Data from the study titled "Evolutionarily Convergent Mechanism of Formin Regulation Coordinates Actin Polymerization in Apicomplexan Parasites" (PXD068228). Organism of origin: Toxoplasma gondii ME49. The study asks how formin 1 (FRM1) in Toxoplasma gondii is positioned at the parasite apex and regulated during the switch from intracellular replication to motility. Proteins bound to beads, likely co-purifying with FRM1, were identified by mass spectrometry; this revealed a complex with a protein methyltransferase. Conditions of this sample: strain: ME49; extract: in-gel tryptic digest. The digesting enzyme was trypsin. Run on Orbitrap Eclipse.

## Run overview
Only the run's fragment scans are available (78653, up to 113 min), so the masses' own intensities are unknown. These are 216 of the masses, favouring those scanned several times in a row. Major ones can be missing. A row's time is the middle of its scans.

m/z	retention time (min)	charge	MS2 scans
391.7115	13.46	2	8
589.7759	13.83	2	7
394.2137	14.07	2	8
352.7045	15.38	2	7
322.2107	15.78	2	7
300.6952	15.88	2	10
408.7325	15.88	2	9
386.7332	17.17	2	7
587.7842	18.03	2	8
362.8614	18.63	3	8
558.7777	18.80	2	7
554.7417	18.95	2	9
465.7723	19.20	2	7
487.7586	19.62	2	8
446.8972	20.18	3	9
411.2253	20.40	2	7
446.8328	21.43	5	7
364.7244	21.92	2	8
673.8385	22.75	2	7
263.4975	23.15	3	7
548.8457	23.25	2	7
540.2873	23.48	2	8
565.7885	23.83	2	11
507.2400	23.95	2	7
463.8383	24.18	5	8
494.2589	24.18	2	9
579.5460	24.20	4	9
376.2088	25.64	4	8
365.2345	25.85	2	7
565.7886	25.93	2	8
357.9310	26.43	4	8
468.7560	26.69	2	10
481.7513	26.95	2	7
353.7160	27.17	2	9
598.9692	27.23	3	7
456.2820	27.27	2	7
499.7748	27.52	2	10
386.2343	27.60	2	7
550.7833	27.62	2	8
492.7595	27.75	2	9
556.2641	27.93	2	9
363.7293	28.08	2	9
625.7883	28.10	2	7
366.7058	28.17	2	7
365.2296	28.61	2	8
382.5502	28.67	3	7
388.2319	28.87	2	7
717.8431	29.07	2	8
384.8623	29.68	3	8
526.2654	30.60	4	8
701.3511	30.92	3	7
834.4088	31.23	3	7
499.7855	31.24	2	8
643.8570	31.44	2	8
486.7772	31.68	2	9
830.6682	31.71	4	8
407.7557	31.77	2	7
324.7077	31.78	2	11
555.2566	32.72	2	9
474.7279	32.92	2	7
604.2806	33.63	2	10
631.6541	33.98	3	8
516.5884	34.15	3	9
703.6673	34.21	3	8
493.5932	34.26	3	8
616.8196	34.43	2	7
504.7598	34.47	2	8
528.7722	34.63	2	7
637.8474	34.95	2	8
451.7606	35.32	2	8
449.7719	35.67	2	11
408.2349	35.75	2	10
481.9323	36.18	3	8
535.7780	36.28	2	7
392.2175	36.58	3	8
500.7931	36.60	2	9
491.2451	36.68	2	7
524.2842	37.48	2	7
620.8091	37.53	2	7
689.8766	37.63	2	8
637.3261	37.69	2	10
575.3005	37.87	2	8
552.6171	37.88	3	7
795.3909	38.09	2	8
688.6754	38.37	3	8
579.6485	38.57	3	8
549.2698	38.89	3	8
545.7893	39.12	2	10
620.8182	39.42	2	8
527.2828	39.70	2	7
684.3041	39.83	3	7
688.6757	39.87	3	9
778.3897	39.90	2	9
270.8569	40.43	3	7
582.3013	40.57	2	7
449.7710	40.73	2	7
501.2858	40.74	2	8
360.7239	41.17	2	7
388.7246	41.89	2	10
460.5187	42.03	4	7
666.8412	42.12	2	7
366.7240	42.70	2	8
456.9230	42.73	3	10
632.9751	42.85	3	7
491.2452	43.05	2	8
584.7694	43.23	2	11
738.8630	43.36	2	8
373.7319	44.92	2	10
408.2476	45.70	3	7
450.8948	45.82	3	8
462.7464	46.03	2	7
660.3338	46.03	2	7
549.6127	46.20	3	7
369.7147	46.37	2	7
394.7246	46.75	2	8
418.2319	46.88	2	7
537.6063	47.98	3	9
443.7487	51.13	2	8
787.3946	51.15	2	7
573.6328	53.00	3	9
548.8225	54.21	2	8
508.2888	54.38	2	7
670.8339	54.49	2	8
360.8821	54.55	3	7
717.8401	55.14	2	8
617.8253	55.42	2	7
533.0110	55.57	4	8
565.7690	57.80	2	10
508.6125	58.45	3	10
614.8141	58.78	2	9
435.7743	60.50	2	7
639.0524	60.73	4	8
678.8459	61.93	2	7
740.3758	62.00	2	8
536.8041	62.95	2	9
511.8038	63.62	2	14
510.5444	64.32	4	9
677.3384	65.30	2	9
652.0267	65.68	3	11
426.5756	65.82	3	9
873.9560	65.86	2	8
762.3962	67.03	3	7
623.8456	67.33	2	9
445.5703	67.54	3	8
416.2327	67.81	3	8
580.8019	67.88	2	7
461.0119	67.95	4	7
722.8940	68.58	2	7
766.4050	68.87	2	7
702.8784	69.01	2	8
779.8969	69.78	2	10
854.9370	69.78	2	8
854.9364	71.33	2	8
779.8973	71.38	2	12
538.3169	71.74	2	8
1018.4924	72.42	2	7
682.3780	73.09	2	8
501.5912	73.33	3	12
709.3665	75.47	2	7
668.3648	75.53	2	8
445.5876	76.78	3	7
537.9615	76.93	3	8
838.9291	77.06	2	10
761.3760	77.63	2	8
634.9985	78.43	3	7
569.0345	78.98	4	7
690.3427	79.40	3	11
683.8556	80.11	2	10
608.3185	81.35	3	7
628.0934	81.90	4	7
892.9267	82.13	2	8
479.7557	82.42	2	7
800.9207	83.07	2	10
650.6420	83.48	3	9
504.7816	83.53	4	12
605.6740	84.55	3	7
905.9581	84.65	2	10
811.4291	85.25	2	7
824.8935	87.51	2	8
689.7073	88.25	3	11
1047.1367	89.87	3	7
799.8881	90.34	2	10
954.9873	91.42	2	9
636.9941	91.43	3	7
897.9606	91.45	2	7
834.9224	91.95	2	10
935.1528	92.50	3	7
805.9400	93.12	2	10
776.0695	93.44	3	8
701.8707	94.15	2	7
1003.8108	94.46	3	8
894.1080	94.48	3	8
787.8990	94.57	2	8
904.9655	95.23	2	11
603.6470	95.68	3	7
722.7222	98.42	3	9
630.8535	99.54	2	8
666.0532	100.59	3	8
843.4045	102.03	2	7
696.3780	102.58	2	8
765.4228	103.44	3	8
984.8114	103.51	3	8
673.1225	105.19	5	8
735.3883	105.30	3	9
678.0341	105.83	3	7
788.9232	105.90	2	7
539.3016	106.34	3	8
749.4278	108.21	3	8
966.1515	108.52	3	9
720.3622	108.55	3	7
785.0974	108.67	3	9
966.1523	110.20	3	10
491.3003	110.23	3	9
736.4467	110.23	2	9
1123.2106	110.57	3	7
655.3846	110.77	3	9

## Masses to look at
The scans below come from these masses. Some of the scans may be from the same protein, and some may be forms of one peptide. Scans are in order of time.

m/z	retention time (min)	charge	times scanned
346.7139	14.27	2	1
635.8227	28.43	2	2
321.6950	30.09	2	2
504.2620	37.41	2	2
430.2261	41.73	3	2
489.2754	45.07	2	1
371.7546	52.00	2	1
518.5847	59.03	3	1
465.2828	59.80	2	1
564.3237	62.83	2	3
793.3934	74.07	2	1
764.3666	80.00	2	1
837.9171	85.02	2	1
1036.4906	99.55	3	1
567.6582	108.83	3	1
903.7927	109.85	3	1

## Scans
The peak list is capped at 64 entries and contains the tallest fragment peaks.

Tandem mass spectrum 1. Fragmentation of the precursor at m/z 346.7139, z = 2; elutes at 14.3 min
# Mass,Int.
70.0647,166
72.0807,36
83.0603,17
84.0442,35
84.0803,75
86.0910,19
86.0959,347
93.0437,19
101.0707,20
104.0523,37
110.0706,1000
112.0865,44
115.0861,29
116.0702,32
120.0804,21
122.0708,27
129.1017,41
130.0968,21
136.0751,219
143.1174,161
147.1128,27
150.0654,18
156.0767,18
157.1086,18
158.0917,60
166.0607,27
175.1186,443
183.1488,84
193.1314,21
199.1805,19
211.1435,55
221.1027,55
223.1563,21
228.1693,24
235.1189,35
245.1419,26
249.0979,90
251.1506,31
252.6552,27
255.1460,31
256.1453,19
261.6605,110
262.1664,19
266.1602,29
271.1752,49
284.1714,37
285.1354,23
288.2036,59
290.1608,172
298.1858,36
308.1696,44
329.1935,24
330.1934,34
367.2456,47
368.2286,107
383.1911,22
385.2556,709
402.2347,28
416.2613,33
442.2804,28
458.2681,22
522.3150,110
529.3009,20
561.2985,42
Candidate: no peptide assigned

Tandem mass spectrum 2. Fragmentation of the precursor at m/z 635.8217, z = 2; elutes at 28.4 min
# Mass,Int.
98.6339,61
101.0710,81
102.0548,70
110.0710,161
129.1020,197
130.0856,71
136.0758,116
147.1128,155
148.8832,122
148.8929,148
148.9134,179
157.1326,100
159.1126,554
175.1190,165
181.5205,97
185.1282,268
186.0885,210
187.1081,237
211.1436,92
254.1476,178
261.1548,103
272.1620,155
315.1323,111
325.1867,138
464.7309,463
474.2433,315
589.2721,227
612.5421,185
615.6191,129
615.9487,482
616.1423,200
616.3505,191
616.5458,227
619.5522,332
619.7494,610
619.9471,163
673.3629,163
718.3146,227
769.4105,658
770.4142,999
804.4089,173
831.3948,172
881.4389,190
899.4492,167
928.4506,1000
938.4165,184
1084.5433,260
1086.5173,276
Candidate: LASAPLEDGNAGR [0.99]
Assigned peaks: 102.0548 = Imm-E, 157.1326 = a2, 175.1190 = y1, 185.1282 = b2, 254.1476 = b3-H2O, 272.1620 = b3, 325.1867 = b4-H2O, 464.7309 = y9++, 474.2433 = y5, 589.2721 = y6, 718.3146 = y7, 831.3948 = y8, 928.4506 = y9, 1086.5173 = y11

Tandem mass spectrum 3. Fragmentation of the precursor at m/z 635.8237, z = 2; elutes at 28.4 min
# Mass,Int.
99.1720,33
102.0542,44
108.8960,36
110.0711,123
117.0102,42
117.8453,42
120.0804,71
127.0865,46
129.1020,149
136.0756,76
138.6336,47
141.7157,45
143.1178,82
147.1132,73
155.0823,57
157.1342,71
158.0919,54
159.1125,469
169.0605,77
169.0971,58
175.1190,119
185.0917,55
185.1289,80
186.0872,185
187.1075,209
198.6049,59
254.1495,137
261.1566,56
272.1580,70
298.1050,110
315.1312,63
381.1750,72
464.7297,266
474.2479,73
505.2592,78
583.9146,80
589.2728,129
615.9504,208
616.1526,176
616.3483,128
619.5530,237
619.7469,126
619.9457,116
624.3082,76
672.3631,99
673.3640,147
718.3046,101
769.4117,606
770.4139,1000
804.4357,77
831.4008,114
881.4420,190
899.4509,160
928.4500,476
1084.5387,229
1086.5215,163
Same precursor as scan 2 and at about the same time. Recurring here: scan 2's y1, y5, y6, y7, y8, y9, y9++ and y11.
Candidate: LASAPLEDGNAGR [0.99]
Assigned peaks: 102.0542 = Imm-E, 157.1342 = a2, 158.0919 = y1-NH3, 175.1190 = y1, 185.1289 = b2, 254.1495 = b3-H2O, 272.1580 = b3, 464.7297 = y9++, 474.2479 = y5, 589.2728 = y6, 718.3046 = y7, 831.4008 = y8, 928.4500 = y9, 1086.5215 = y11

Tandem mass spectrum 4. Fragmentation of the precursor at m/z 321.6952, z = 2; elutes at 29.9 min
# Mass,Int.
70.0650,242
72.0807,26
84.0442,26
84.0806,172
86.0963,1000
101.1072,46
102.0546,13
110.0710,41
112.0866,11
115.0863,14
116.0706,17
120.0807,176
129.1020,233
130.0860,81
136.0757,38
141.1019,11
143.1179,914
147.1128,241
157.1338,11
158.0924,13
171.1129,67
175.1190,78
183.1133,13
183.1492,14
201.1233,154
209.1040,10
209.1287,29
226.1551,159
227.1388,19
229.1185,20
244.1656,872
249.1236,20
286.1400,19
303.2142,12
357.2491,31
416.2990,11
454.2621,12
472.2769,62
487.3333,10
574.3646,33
Candidate: no reliable match

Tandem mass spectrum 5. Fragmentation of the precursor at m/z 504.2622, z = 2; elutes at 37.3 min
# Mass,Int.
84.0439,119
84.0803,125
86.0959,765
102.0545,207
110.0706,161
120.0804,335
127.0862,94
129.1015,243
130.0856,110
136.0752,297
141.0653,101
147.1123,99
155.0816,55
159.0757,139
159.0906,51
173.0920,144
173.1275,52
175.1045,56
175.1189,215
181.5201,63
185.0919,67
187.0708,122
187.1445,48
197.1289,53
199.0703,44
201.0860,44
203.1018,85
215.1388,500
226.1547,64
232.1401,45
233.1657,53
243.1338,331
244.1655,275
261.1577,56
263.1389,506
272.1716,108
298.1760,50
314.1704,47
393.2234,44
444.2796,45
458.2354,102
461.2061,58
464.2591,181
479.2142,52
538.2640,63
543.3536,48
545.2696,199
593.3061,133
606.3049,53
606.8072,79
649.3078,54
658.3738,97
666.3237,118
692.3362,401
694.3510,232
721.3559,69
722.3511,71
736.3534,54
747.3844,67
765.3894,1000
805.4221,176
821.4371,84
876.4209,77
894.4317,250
Candidate: LEATEAFAR [0.99]
Assigned peaks: 84.0439 = Imm-E-H2O, 86.0959 = Imm-L/I, 102.0545 = Imm-E, 120.0804 = Imm-F, 155.0816 = int. AT-H2O, 173.0920 = int. AT, 175.1189 = y1, 201.0860 = int. EA, 215.1388 = a2, 243.1338 = b2, 314.1704 = b3, 393.2234 = y3, 464.2591 = y4, 593.3061 = y5, 694.3510 = y6, 747.3844 = y7-H2O, 765.3894 = y7, 876.4209 = y8-H2O, 894.4317 = y8

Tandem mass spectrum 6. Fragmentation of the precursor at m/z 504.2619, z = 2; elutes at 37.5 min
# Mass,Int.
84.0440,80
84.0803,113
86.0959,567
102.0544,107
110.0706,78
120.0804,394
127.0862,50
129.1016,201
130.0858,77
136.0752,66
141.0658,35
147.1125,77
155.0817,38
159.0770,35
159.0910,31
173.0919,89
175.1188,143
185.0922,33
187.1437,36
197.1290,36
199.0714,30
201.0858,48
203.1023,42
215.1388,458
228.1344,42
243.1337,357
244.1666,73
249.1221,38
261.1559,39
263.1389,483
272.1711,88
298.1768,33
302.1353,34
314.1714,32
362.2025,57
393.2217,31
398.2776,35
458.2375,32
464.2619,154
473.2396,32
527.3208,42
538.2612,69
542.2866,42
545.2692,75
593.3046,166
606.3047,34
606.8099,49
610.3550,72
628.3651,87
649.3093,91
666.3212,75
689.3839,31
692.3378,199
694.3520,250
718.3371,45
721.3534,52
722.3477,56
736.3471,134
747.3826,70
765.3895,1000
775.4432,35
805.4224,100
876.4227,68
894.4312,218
The same precursor as scan 5 and at about the same time. Shared peaks include scan 5's b3, y1, y3, y4, y5, y6, y7 and y8.
Candidate: LEATEAFAR [0.99]
Assigned peaks: 84.0440 = Imm-E-H2O, 86.0959 = Imm-L/I, 102.0544 = Imm-E, 120.0804 = Imm-F, 155.0817 = int. AT-H2O, 173.0919 = int. AT, 175.1188 = y1, 201.0858 = int. EA, 215.1388 = a2, 243.1337 = b2, 302.1353 = int. EAT, 314.1714 = b3, 393.2217 = y3, 464.2619 = y4, 593.3046 = y5, 694.3520 = y6, 747.3826 = y7-H2O, 765.3895 = y7, 876.4227 = y8-H2O, 894.4312 = y8

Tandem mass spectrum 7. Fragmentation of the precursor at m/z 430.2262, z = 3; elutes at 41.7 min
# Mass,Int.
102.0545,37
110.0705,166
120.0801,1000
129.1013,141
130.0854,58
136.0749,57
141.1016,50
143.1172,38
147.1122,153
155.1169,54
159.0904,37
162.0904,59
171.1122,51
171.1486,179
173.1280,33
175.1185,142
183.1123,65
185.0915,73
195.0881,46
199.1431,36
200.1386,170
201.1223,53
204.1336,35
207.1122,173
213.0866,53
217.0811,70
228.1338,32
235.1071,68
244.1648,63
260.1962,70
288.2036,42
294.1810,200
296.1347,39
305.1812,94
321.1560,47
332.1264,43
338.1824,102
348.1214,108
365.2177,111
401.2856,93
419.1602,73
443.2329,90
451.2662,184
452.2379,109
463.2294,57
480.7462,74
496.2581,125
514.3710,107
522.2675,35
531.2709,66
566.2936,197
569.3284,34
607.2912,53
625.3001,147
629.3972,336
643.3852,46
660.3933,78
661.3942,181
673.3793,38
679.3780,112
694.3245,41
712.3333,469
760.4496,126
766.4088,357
Candidate: NLTGHSIDLYR [0.99]
Assigned peaks: 110.0705 = Imm-H, 136.0749 = Imm-Y, 175.1185 = y1, 200.1386 = a2, 228.1338 = b2, 296.1347 = int. TGH, 321.1560 = y2-NH3, 338.1824 = y2, 443.2329 = y7-H2O++, 451.2662 = y3, 452.2379 = y7++, 480.7462 = y8++, 522.2675 = y9-H2O++, 531.2709 = y9++, 566.2936 = y4, 679.3780 = y5, 766.4088 = y6
Probably mixed in: FSEMAFK (2+, m/z 430.20): 147.1122 = y1, 235.1071 = b2, 294.1810 = y2, 365.2177 = y3, 496.2581 = y4, 625.3001 = y5, 712.3333 = y6

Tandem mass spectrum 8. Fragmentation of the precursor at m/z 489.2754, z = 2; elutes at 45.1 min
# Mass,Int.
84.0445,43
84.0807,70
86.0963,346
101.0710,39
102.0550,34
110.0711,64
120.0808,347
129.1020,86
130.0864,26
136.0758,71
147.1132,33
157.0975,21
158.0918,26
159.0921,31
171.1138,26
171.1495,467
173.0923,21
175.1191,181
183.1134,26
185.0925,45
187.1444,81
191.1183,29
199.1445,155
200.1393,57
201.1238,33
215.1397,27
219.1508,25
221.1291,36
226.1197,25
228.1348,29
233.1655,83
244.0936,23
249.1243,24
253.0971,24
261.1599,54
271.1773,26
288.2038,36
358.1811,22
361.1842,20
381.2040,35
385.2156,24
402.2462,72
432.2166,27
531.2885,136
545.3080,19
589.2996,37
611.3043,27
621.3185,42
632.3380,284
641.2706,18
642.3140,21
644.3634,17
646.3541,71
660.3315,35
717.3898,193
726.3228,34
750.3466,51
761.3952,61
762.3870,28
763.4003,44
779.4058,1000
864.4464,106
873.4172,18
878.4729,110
Candidate: VVFTENLR [0.99]
Assigned peaks: 84.0445 = Imm-E-H2O, 86.0963 = Imm-L/I, 102.0550 = Imm-E, 120.0808 = Imm-F, 158.0918 = y1-NH3, 171.1495 = a2, 175.1191 = y1, 199.1445 = b2, 200.1393 = int. NL-CO, 221.1291 = int. FT-CO, 228.1348 = int. NL, 244.0936 = int. EN, 249.1243 = int. FT, 271.1773 = y2-NH3, 288.2038 = y2, 381.2040 = y6-H2O++, 385.2156 = y3-NH3, 402.2462 = y3, 531.2885 = y4, 632.3380 = y5, 761.3952 = y6-H2O, 779.4058 = y6, 878.4729 = y7

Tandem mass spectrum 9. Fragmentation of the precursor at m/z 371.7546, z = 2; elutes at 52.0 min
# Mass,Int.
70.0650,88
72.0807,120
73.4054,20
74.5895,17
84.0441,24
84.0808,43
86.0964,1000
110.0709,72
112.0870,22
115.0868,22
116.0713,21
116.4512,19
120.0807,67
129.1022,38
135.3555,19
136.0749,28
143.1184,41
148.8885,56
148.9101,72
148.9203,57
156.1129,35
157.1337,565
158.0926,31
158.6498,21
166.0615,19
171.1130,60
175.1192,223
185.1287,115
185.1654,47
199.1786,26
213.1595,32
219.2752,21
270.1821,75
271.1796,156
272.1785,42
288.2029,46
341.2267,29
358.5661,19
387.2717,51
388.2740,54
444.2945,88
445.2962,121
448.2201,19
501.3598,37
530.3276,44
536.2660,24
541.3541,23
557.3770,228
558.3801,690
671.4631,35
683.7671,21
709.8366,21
Candidate: no peptide assigned

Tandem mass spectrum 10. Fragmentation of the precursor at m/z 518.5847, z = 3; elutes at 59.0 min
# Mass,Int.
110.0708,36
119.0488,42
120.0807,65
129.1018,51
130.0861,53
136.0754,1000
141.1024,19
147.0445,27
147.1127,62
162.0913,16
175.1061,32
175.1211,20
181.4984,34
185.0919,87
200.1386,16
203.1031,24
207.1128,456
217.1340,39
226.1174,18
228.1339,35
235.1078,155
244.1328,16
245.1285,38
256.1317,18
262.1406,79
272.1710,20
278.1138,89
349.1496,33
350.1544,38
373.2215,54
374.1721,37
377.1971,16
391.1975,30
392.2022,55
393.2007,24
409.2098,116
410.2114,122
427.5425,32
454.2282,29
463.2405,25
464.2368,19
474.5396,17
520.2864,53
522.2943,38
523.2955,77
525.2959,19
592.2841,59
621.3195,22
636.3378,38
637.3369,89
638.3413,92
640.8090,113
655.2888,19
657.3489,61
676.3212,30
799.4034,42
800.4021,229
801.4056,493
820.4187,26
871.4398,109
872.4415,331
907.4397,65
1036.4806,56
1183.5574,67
Candidate: TTAPFESYHFPTR [0.99]
Assigned peaks: 110.0708 = Imm-H, 120.0807 = Imm-F, 136.0754 = Imm-Y, 175.1061 = a2, 175.1211 = y1, 185.0919 = b2-H2O, 203.1031 = b2, 256.1317 = b3-H2O, 373.2215 = y3, 374.1721 = int. PFE, 427.5425 = y10+++, 454.2282 = y7++, 520.2864 = y4, 592.2841 = y9++, 640.8090 = y10++, 657.3489 = y5, 676.3212 = y11++, 820.4187 = y6, 907.4397 = y7, 1036.4806 = y8, 1183.5574 = y9
Probably mixed in: YAYNLFDK (2+, m/z 517.25): 147.1127 = y1, 235.1078 = b2, 262.1406 = y2, 409.2098 = y3, 522.2943 = y4, 636.3378 = y5, 799.4034 = y6

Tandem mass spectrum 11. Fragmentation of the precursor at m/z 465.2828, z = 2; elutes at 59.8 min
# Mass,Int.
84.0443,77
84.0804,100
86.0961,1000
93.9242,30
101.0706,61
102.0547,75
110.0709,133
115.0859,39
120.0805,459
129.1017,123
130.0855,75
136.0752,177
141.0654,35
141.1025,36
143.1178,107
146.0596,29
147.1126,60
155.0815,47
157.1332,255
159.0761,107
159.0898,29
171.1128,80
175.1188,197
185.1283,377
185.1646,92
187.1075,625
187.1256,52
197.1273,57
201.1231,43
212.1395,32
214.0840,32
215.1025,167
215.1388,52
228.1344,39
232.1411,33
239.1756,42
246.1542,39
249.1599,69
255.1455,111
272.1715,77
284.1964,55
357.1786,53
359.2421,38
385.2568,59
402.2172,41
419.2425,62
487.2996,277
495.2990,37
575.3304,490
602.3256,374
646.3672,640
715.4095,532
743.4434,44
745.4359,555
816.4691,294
Candidate: IAVAGVFPR [0.99]
Assigned peaks: 86.0961 = Imm-L/I, 120.0805 = Imm-F, 143.1178 = int. AV-CO, 157.1332 = a2, 171.1128 = int. AV, 175.1188 = y1, 185.1283 = b2, 228.1344 = int. VAG, 255.1455 = y2-NH3, 272.1715 = y2, 284.1964 = b3, 402.2172 = y3-NH3, 419.2425 = y3, 575.3304 = y5, 646.3672 = y6, 745.4359 = y7, 816.4691 = y8
Probably mixed in: DVLDQLAR (2+, m/z 465.26): 215.1025 = b2, 246.1542 = y2, 359.2421 = y3, 487.2996 = y4, 602.3256 = y5, 715.4095 = y6

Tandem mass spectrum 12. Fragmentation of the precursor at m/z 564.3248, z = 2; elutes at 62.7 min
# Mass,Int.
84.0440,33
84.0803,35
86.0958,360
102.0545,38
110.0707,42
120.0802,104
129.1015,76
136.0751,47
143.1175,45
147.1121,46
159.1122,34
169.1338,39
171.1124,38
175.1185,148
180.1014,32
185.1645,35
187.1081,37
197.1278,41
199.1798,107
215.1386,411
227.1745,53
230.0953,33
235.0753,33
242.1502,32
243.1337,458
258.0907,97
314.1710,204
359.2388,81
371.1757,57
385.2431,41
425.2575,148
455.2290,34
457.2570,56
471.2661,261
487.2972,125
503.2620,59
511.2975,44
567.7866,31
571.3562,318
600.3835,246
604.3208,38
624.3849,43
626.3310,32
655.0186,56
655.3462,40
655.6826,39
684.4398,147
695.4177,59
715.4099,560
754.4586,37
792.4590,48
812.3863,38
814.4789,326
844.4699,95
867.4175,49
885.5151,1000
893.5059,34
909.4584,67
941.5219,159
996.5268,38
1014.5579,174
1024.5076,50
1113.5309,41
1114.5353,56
Candidate: LEAVDIQAIR [0.99]
Assigned peaks: 84.0440 = Imm-E-H2O, 86.0958 = Imm-L/I, 102.0545 = Imm-E, 143.1175 = int. AV-CO, 171.1124 = int. AV, 175.1185 = y1, 215.1386 = a2, 242.1502 = int. IQ, 243.1337 = b2, 314.1710 = b3, 359.2388 = y3, 487.2972 = y4, 600.3835 = y5, 715.4099 = y6, 814.4789 = y7, 885.5151 = y8, 1014.5579 = y9

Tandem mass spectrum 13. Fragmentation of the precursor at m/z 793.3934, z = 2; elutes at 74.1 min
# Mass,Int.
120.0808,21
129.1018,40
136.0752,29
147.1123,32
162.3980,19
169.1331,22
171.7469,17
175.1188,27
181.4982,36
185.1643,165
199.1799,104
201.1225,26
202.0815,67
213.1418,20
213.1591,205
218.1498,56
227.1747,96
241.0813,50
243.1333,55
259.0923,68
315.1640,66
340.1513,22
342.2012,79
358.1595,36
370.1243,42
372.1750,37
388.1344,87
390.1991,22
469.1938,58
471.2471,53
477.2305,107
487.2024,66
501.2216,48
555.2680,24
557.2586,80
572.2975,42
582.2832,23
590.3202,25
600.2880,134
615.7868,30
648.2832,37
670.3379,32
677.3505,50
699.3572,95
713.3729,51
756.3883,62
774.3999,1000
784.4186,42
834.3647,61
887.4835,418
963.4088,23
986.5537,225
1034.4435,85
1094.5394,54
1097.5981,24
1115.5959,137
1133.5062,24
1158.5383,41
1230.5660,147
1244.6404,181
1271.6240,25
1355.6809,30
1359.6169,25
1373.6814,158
Candidate: LLEPVAEWGDEEAK [0.90]
Assigned peaks: 129.1018 = y1-H2O, 147.1123 = y1, 199.1799 = a2, 201.1225 = y2-NH3, 218.1498 = y2, 227.1747 = b2, 615.7868 = y11++, 648.2832 = y6, 834.3647 = y7, 963.4088 = y8, 1034.4435 = y9, 1133.5062 = y10, 1230.5660 = y11, 1359.6169 = y12
Probably mixed in: VLEEEVLPSLSGDAK (2+, m/z 793.42): 213.1591 = b2, 342.2012 = b3, 390.1991 = y4, 471.2471 = b4, 477.2305 = y5, 600.2880 = b5, 677.3505 = y7, 699.3572 = b6, 774.3999 = y8, 887.4835 = y9, 986.5537 = y10, 1115.5959 = y11, 1244.6404 = y12, 1373.6814 = y13

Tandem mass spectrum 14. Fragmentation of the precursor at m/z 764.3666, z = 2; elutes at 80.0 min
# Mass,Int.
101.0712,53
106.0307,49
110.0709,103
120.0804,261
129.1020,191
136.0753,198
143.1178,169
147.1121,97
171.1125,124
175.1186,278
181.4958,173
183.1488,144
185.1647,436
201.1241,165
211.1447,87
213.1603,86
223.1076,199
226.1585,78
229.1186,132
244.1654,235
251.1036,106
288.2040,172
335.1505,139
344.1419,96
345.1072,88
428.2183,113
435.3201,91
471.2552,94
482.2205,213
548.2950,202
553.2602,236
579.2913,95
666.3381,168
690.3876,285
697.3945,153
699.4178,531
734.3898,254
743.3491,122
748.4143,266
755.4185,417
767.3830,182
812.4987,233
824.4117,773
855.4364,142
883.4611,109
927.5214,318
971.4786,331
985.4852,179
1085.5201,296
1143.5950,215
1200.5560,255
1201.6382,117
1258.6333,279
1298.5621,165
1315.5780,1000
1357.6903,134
Candidate: VIDDNFGTLAFC[+57.0215]R [0.99]
Assigned peaks: 120.0804 = Imm-F, 175.1186 = y1, 185.1647 = a2, 201.1241 = int. ID-CO, 213.1603 = b2, 229.1186 = int. ID, 335.1505 = y2, 345.1072 = int. DDN, 482.2205 = y3, 553.2602 = y4, 666.3381 = y5, 743.3491 = b7-H2O, 767.3830 = y6, 824.4117 = y7, 971.4786 = y8, 1085.5201 = y9, 1200.5560 = y10, 1298.5621 = y11-NH3, 1315.5780 = y11

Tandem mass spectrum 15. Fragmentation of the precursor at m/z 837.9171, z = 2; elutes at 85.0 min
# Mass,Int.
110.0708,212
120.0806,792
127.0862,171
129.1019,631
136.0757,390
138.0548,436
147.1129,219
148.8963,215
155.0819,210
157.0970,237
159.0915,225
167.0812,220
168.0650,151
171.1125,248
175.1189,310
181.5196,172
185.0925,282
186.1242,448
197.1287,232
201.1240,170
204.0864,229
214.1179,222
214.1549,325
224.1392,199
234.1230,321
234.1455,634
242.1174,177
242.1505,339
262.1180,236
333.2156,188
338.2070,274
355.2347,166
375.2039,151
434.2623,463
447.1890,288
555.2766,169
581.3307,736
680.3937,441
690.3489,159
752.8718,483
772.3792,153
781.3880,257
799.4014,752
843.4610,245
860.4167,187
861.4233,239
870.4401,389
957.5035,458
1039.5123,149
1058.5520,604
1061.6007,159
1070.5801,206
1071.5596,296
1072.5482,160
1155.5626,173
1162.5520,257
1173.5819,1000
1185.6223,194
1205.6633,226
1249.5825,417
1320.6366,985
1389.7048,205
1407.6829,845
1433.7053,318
Candidate: QLLASYEAPFSSFSK [0.90]
Assigned peaks: 120.0806 = Imm-F, 129.1019 = y1-H2O, 136.0757 = Imm-Y, 147.1129 = y1, 214.1549 = a2, 224.1392 = b2-H2O, 234.1455 = y2, 242.1505 = b2, 338.2070 = b3-NH3, 355.2347 = b3, 555.2766 = y5, 781.3880 = y7-H2O, 799.4014 = y7, 870.4401 = y8, 1162.5520 = y10, 1249.5825 = y11, 1320.6366 = y12, 1433.7053 = y13

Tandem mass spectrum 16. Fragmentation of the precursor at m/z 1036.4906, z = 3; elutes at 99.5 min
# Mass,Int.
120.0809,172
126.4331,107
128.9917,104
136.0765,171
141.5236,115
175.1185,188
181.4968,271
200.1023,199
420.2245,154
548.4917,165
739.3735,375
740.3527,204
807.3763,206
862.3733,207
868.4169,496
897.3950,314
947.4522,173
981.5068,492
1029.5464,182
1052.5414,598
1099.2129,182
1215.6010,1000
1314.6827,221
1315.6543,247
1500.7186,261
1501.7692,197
Candidate: APGGQTSHAPSNIMEEGEVYAIETFASTGR [0.90]
Assigned peaks: 120.0809 = Imm-F, 136.0765 = Imm-Y, 175.1185 = y1, 420.2245 = y4, 739.3735 = y7, 807.3763 = b9, 868.4169 = y8, 897.3950 = b18++, 981.5068 = y9, 1052.5414 = y10, 1215.6010 = y11, 1314.6827 = y12, 1500.7186 = y14

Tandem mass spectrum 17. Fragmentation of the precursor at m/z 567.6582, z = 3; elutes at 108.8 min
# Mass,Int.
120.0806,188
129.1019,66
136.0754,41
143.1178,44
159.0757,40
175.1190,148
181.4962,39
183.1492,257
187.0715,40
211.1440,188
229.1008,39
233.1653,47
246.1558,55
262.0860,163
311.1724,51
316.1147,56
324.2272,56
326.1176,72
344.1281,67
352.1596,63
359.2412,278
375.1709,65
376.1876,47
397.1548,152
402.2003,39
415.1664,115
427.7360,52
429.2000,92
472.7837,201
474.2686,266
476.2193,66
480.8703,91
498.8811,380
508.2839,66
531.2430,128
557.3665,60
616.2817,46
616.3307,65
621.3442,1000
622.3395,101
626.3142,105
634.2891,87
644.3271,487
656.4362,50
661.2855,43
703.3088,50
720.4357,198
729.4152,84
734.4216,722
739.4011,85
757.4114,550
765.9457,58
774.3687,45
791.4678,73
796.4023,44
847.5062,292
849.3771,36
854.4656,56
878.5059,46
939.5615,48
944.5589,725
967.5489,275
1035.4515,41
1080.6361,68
Candidate: SKADEILPLLFDIAR [0.99]
Assigned peaks: 120.0806 = Imm-F, 159.0757 = int. AD-CO, 175.1190 = y1, 183.1492 = int. LP-CO, 187.0715 = int. AD, 211.1440 = int. LP, 246.1558 = y2, 311.1724 = y5++, 316.1147 = int. ADE, 324.2272 = int. ILP, 359.2412 = y3, 376.1876 = int. LFD, 402.2003 = b4, 427.7360 = b8++, 429.2000 = int. ADEI, 472.7837 = y8++, 474.2686 = y4, 531.2430 = b5, 616.3307 = a6, 626.3142 = b6-H2O, 644.3271 = b6, 729.4152 = a7, 734.4216 = y6, 739.4011 = b7-H2O, 757.4114 = b7, 847.5062 = y7, 854.4656 = b8, 944.5589 = y8, 967.5489 = b9, 1080.6361 = b10

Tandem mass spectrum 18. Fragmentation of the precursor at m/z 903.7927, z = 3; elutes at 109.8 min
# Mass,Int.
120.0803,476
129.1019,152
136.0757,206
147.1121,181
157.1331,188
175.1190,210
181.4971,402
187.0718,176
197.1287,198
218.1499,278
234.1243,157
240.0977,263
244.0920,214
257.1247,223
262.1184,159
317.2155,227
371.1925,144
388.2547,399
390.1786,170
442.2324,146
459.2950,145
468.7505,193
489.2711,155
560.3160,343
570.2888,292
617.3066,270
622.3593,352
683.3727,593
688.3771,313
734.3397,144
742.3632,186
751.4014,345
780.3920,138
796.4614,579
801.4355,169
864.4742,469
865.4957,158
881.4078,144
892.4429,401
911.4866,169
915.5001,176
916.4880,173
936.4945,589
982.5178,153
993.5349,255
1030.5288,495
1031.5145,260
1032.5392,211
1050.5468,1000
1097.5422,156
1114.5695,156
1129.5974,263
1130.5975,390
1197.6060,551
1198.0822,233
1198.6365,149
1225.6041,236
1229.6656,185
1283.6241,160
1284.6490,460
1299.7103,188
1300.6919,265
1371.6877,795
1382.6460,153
Candidate: AIEQQLIDADQLSSFGELEYAAVAK [0.99]
Assigned peaks: 120.0803 = Imm-F, 129.1019 = y1-H2O, 136.0757 = Imm-Y, 147.1121 = y1, 157.1331 = a2, 187.0718 = int. DA, 218.1499 = y2, 244.0920 = int. DQ, 257.1247 = int. QQ, 317.2155 = y3, 371.1925 = int. IEQ, 388.2547 = y4, 442.2324 = b4, 459.2950 = y5, 570.2888 = b5, 622.3593 = y6, 683.3727 = b6, 751.4014 = y7, 796.4614 = b7, 864.4742 = y8, 911.4866 = b8, 982.5178 = b9, 993.5349 = y9, 1032.5392 = y10-H2O, 1050.5468 = y10, 1097.5422 = b10, 1197.6060 = y11, 1225.6041 = b11, 1284.6490 = y12, 1371.6877 = y13
Probably mixed in: NFQQVTATVM[+15.9949]EQSFQLENQAAVVDNLQASLNR (4+, m/z 903.20): 175.1190 = y1, 262.1184 = b2, 390.1786 = b3, 560.3160 = y5, 617.3066 = b5, 688.3771 = y6, 915.5001 = y8, 1030.5288 = y9, 1129.5974 = y10, 1299.7103 = y12

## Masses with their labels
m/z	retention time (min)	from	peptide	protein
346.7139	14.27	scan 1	unlabelled	-
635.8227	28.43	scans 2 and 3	LASAPLEDGNAGR	Sec7 domain-containing protein (S8EVZ6)
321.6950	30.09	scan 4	unlabelled	-
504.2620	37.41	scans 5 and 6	LEATEAFAR	Uncharacterized protein (S8EWG7)
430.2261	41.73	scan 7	NLTGHSIDLYR	Methionine aminopeptidase 2 (A0A125YP69)
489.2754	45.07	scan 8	VVFTENLR	BRCT domain-containing protein (S8GLE9)
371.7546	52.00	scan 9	unlabelled	-
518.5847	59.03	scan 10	TTAPFESYHFPTR	BRCT domain-containing protein (S8GLE9)
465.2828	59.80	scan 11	IAVAGVFPR	BRCT domain-containing protein (S8GLE9)
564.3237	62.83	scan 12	LEAVDIQAIR	Methionine aminopeptidase 2 (A0A125YP69)
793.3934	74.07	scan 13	LLEPVAEWGDEEAK	Uncharacterized protein (S8EWG7)
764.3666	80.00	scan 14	VIDDNFGTLAFC[+57.0215]R	Methionine aminopeptidase 2 (A0A125YP69)
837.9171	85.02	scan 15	QLLASYEAPFSSFSK	Sec7 domain-containing protein (S8EVZ6)
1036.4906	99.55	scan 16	APGGQTSHAPSNIMEEGEVYAIETFASTGR	Methionine aminopeptidase 2 (A0A125YP69)
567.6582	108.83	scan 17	SKADEILPLLFDIAR	Uncharacterized protein (S8EWG7)
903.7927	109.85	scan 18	AIEQQLIDADQLSSFGELEYAAVAK	BRCT domain-containing protein (S8GLE9)

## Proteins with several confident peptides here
- Scans 2, 3 and 15: 2 peptides of Sec7 domain-containing protein (TGME49_266830, S8EVZ6). These scans cover residues 2340-2354 and 3403-3415 of its 3987 residues.
- Scans 5, 6, 13 and 17: 3 peptides of Uncharacterized protein (TGME49_264720, S8EWG7). These scans cover residues 262-276, 602-610 and 761-774 of its 899 residues.
- Scans 7, 12, 14 and 16: 4 peptides of Methionine aminopeptidase 2 (TGME49_305460, A0A125YP69). These scans cover residues 156-165, 322-332, 344-373 and 407-419 of its 480 residues.
- Scans 8, 10, 11 and 18: 4 peptides of BRCT domain-containing protein (TGME49_258480, S8GLE9). These scans cover residues 13-37, 483-490, 645-657 and 672-680 of its 1651 residues.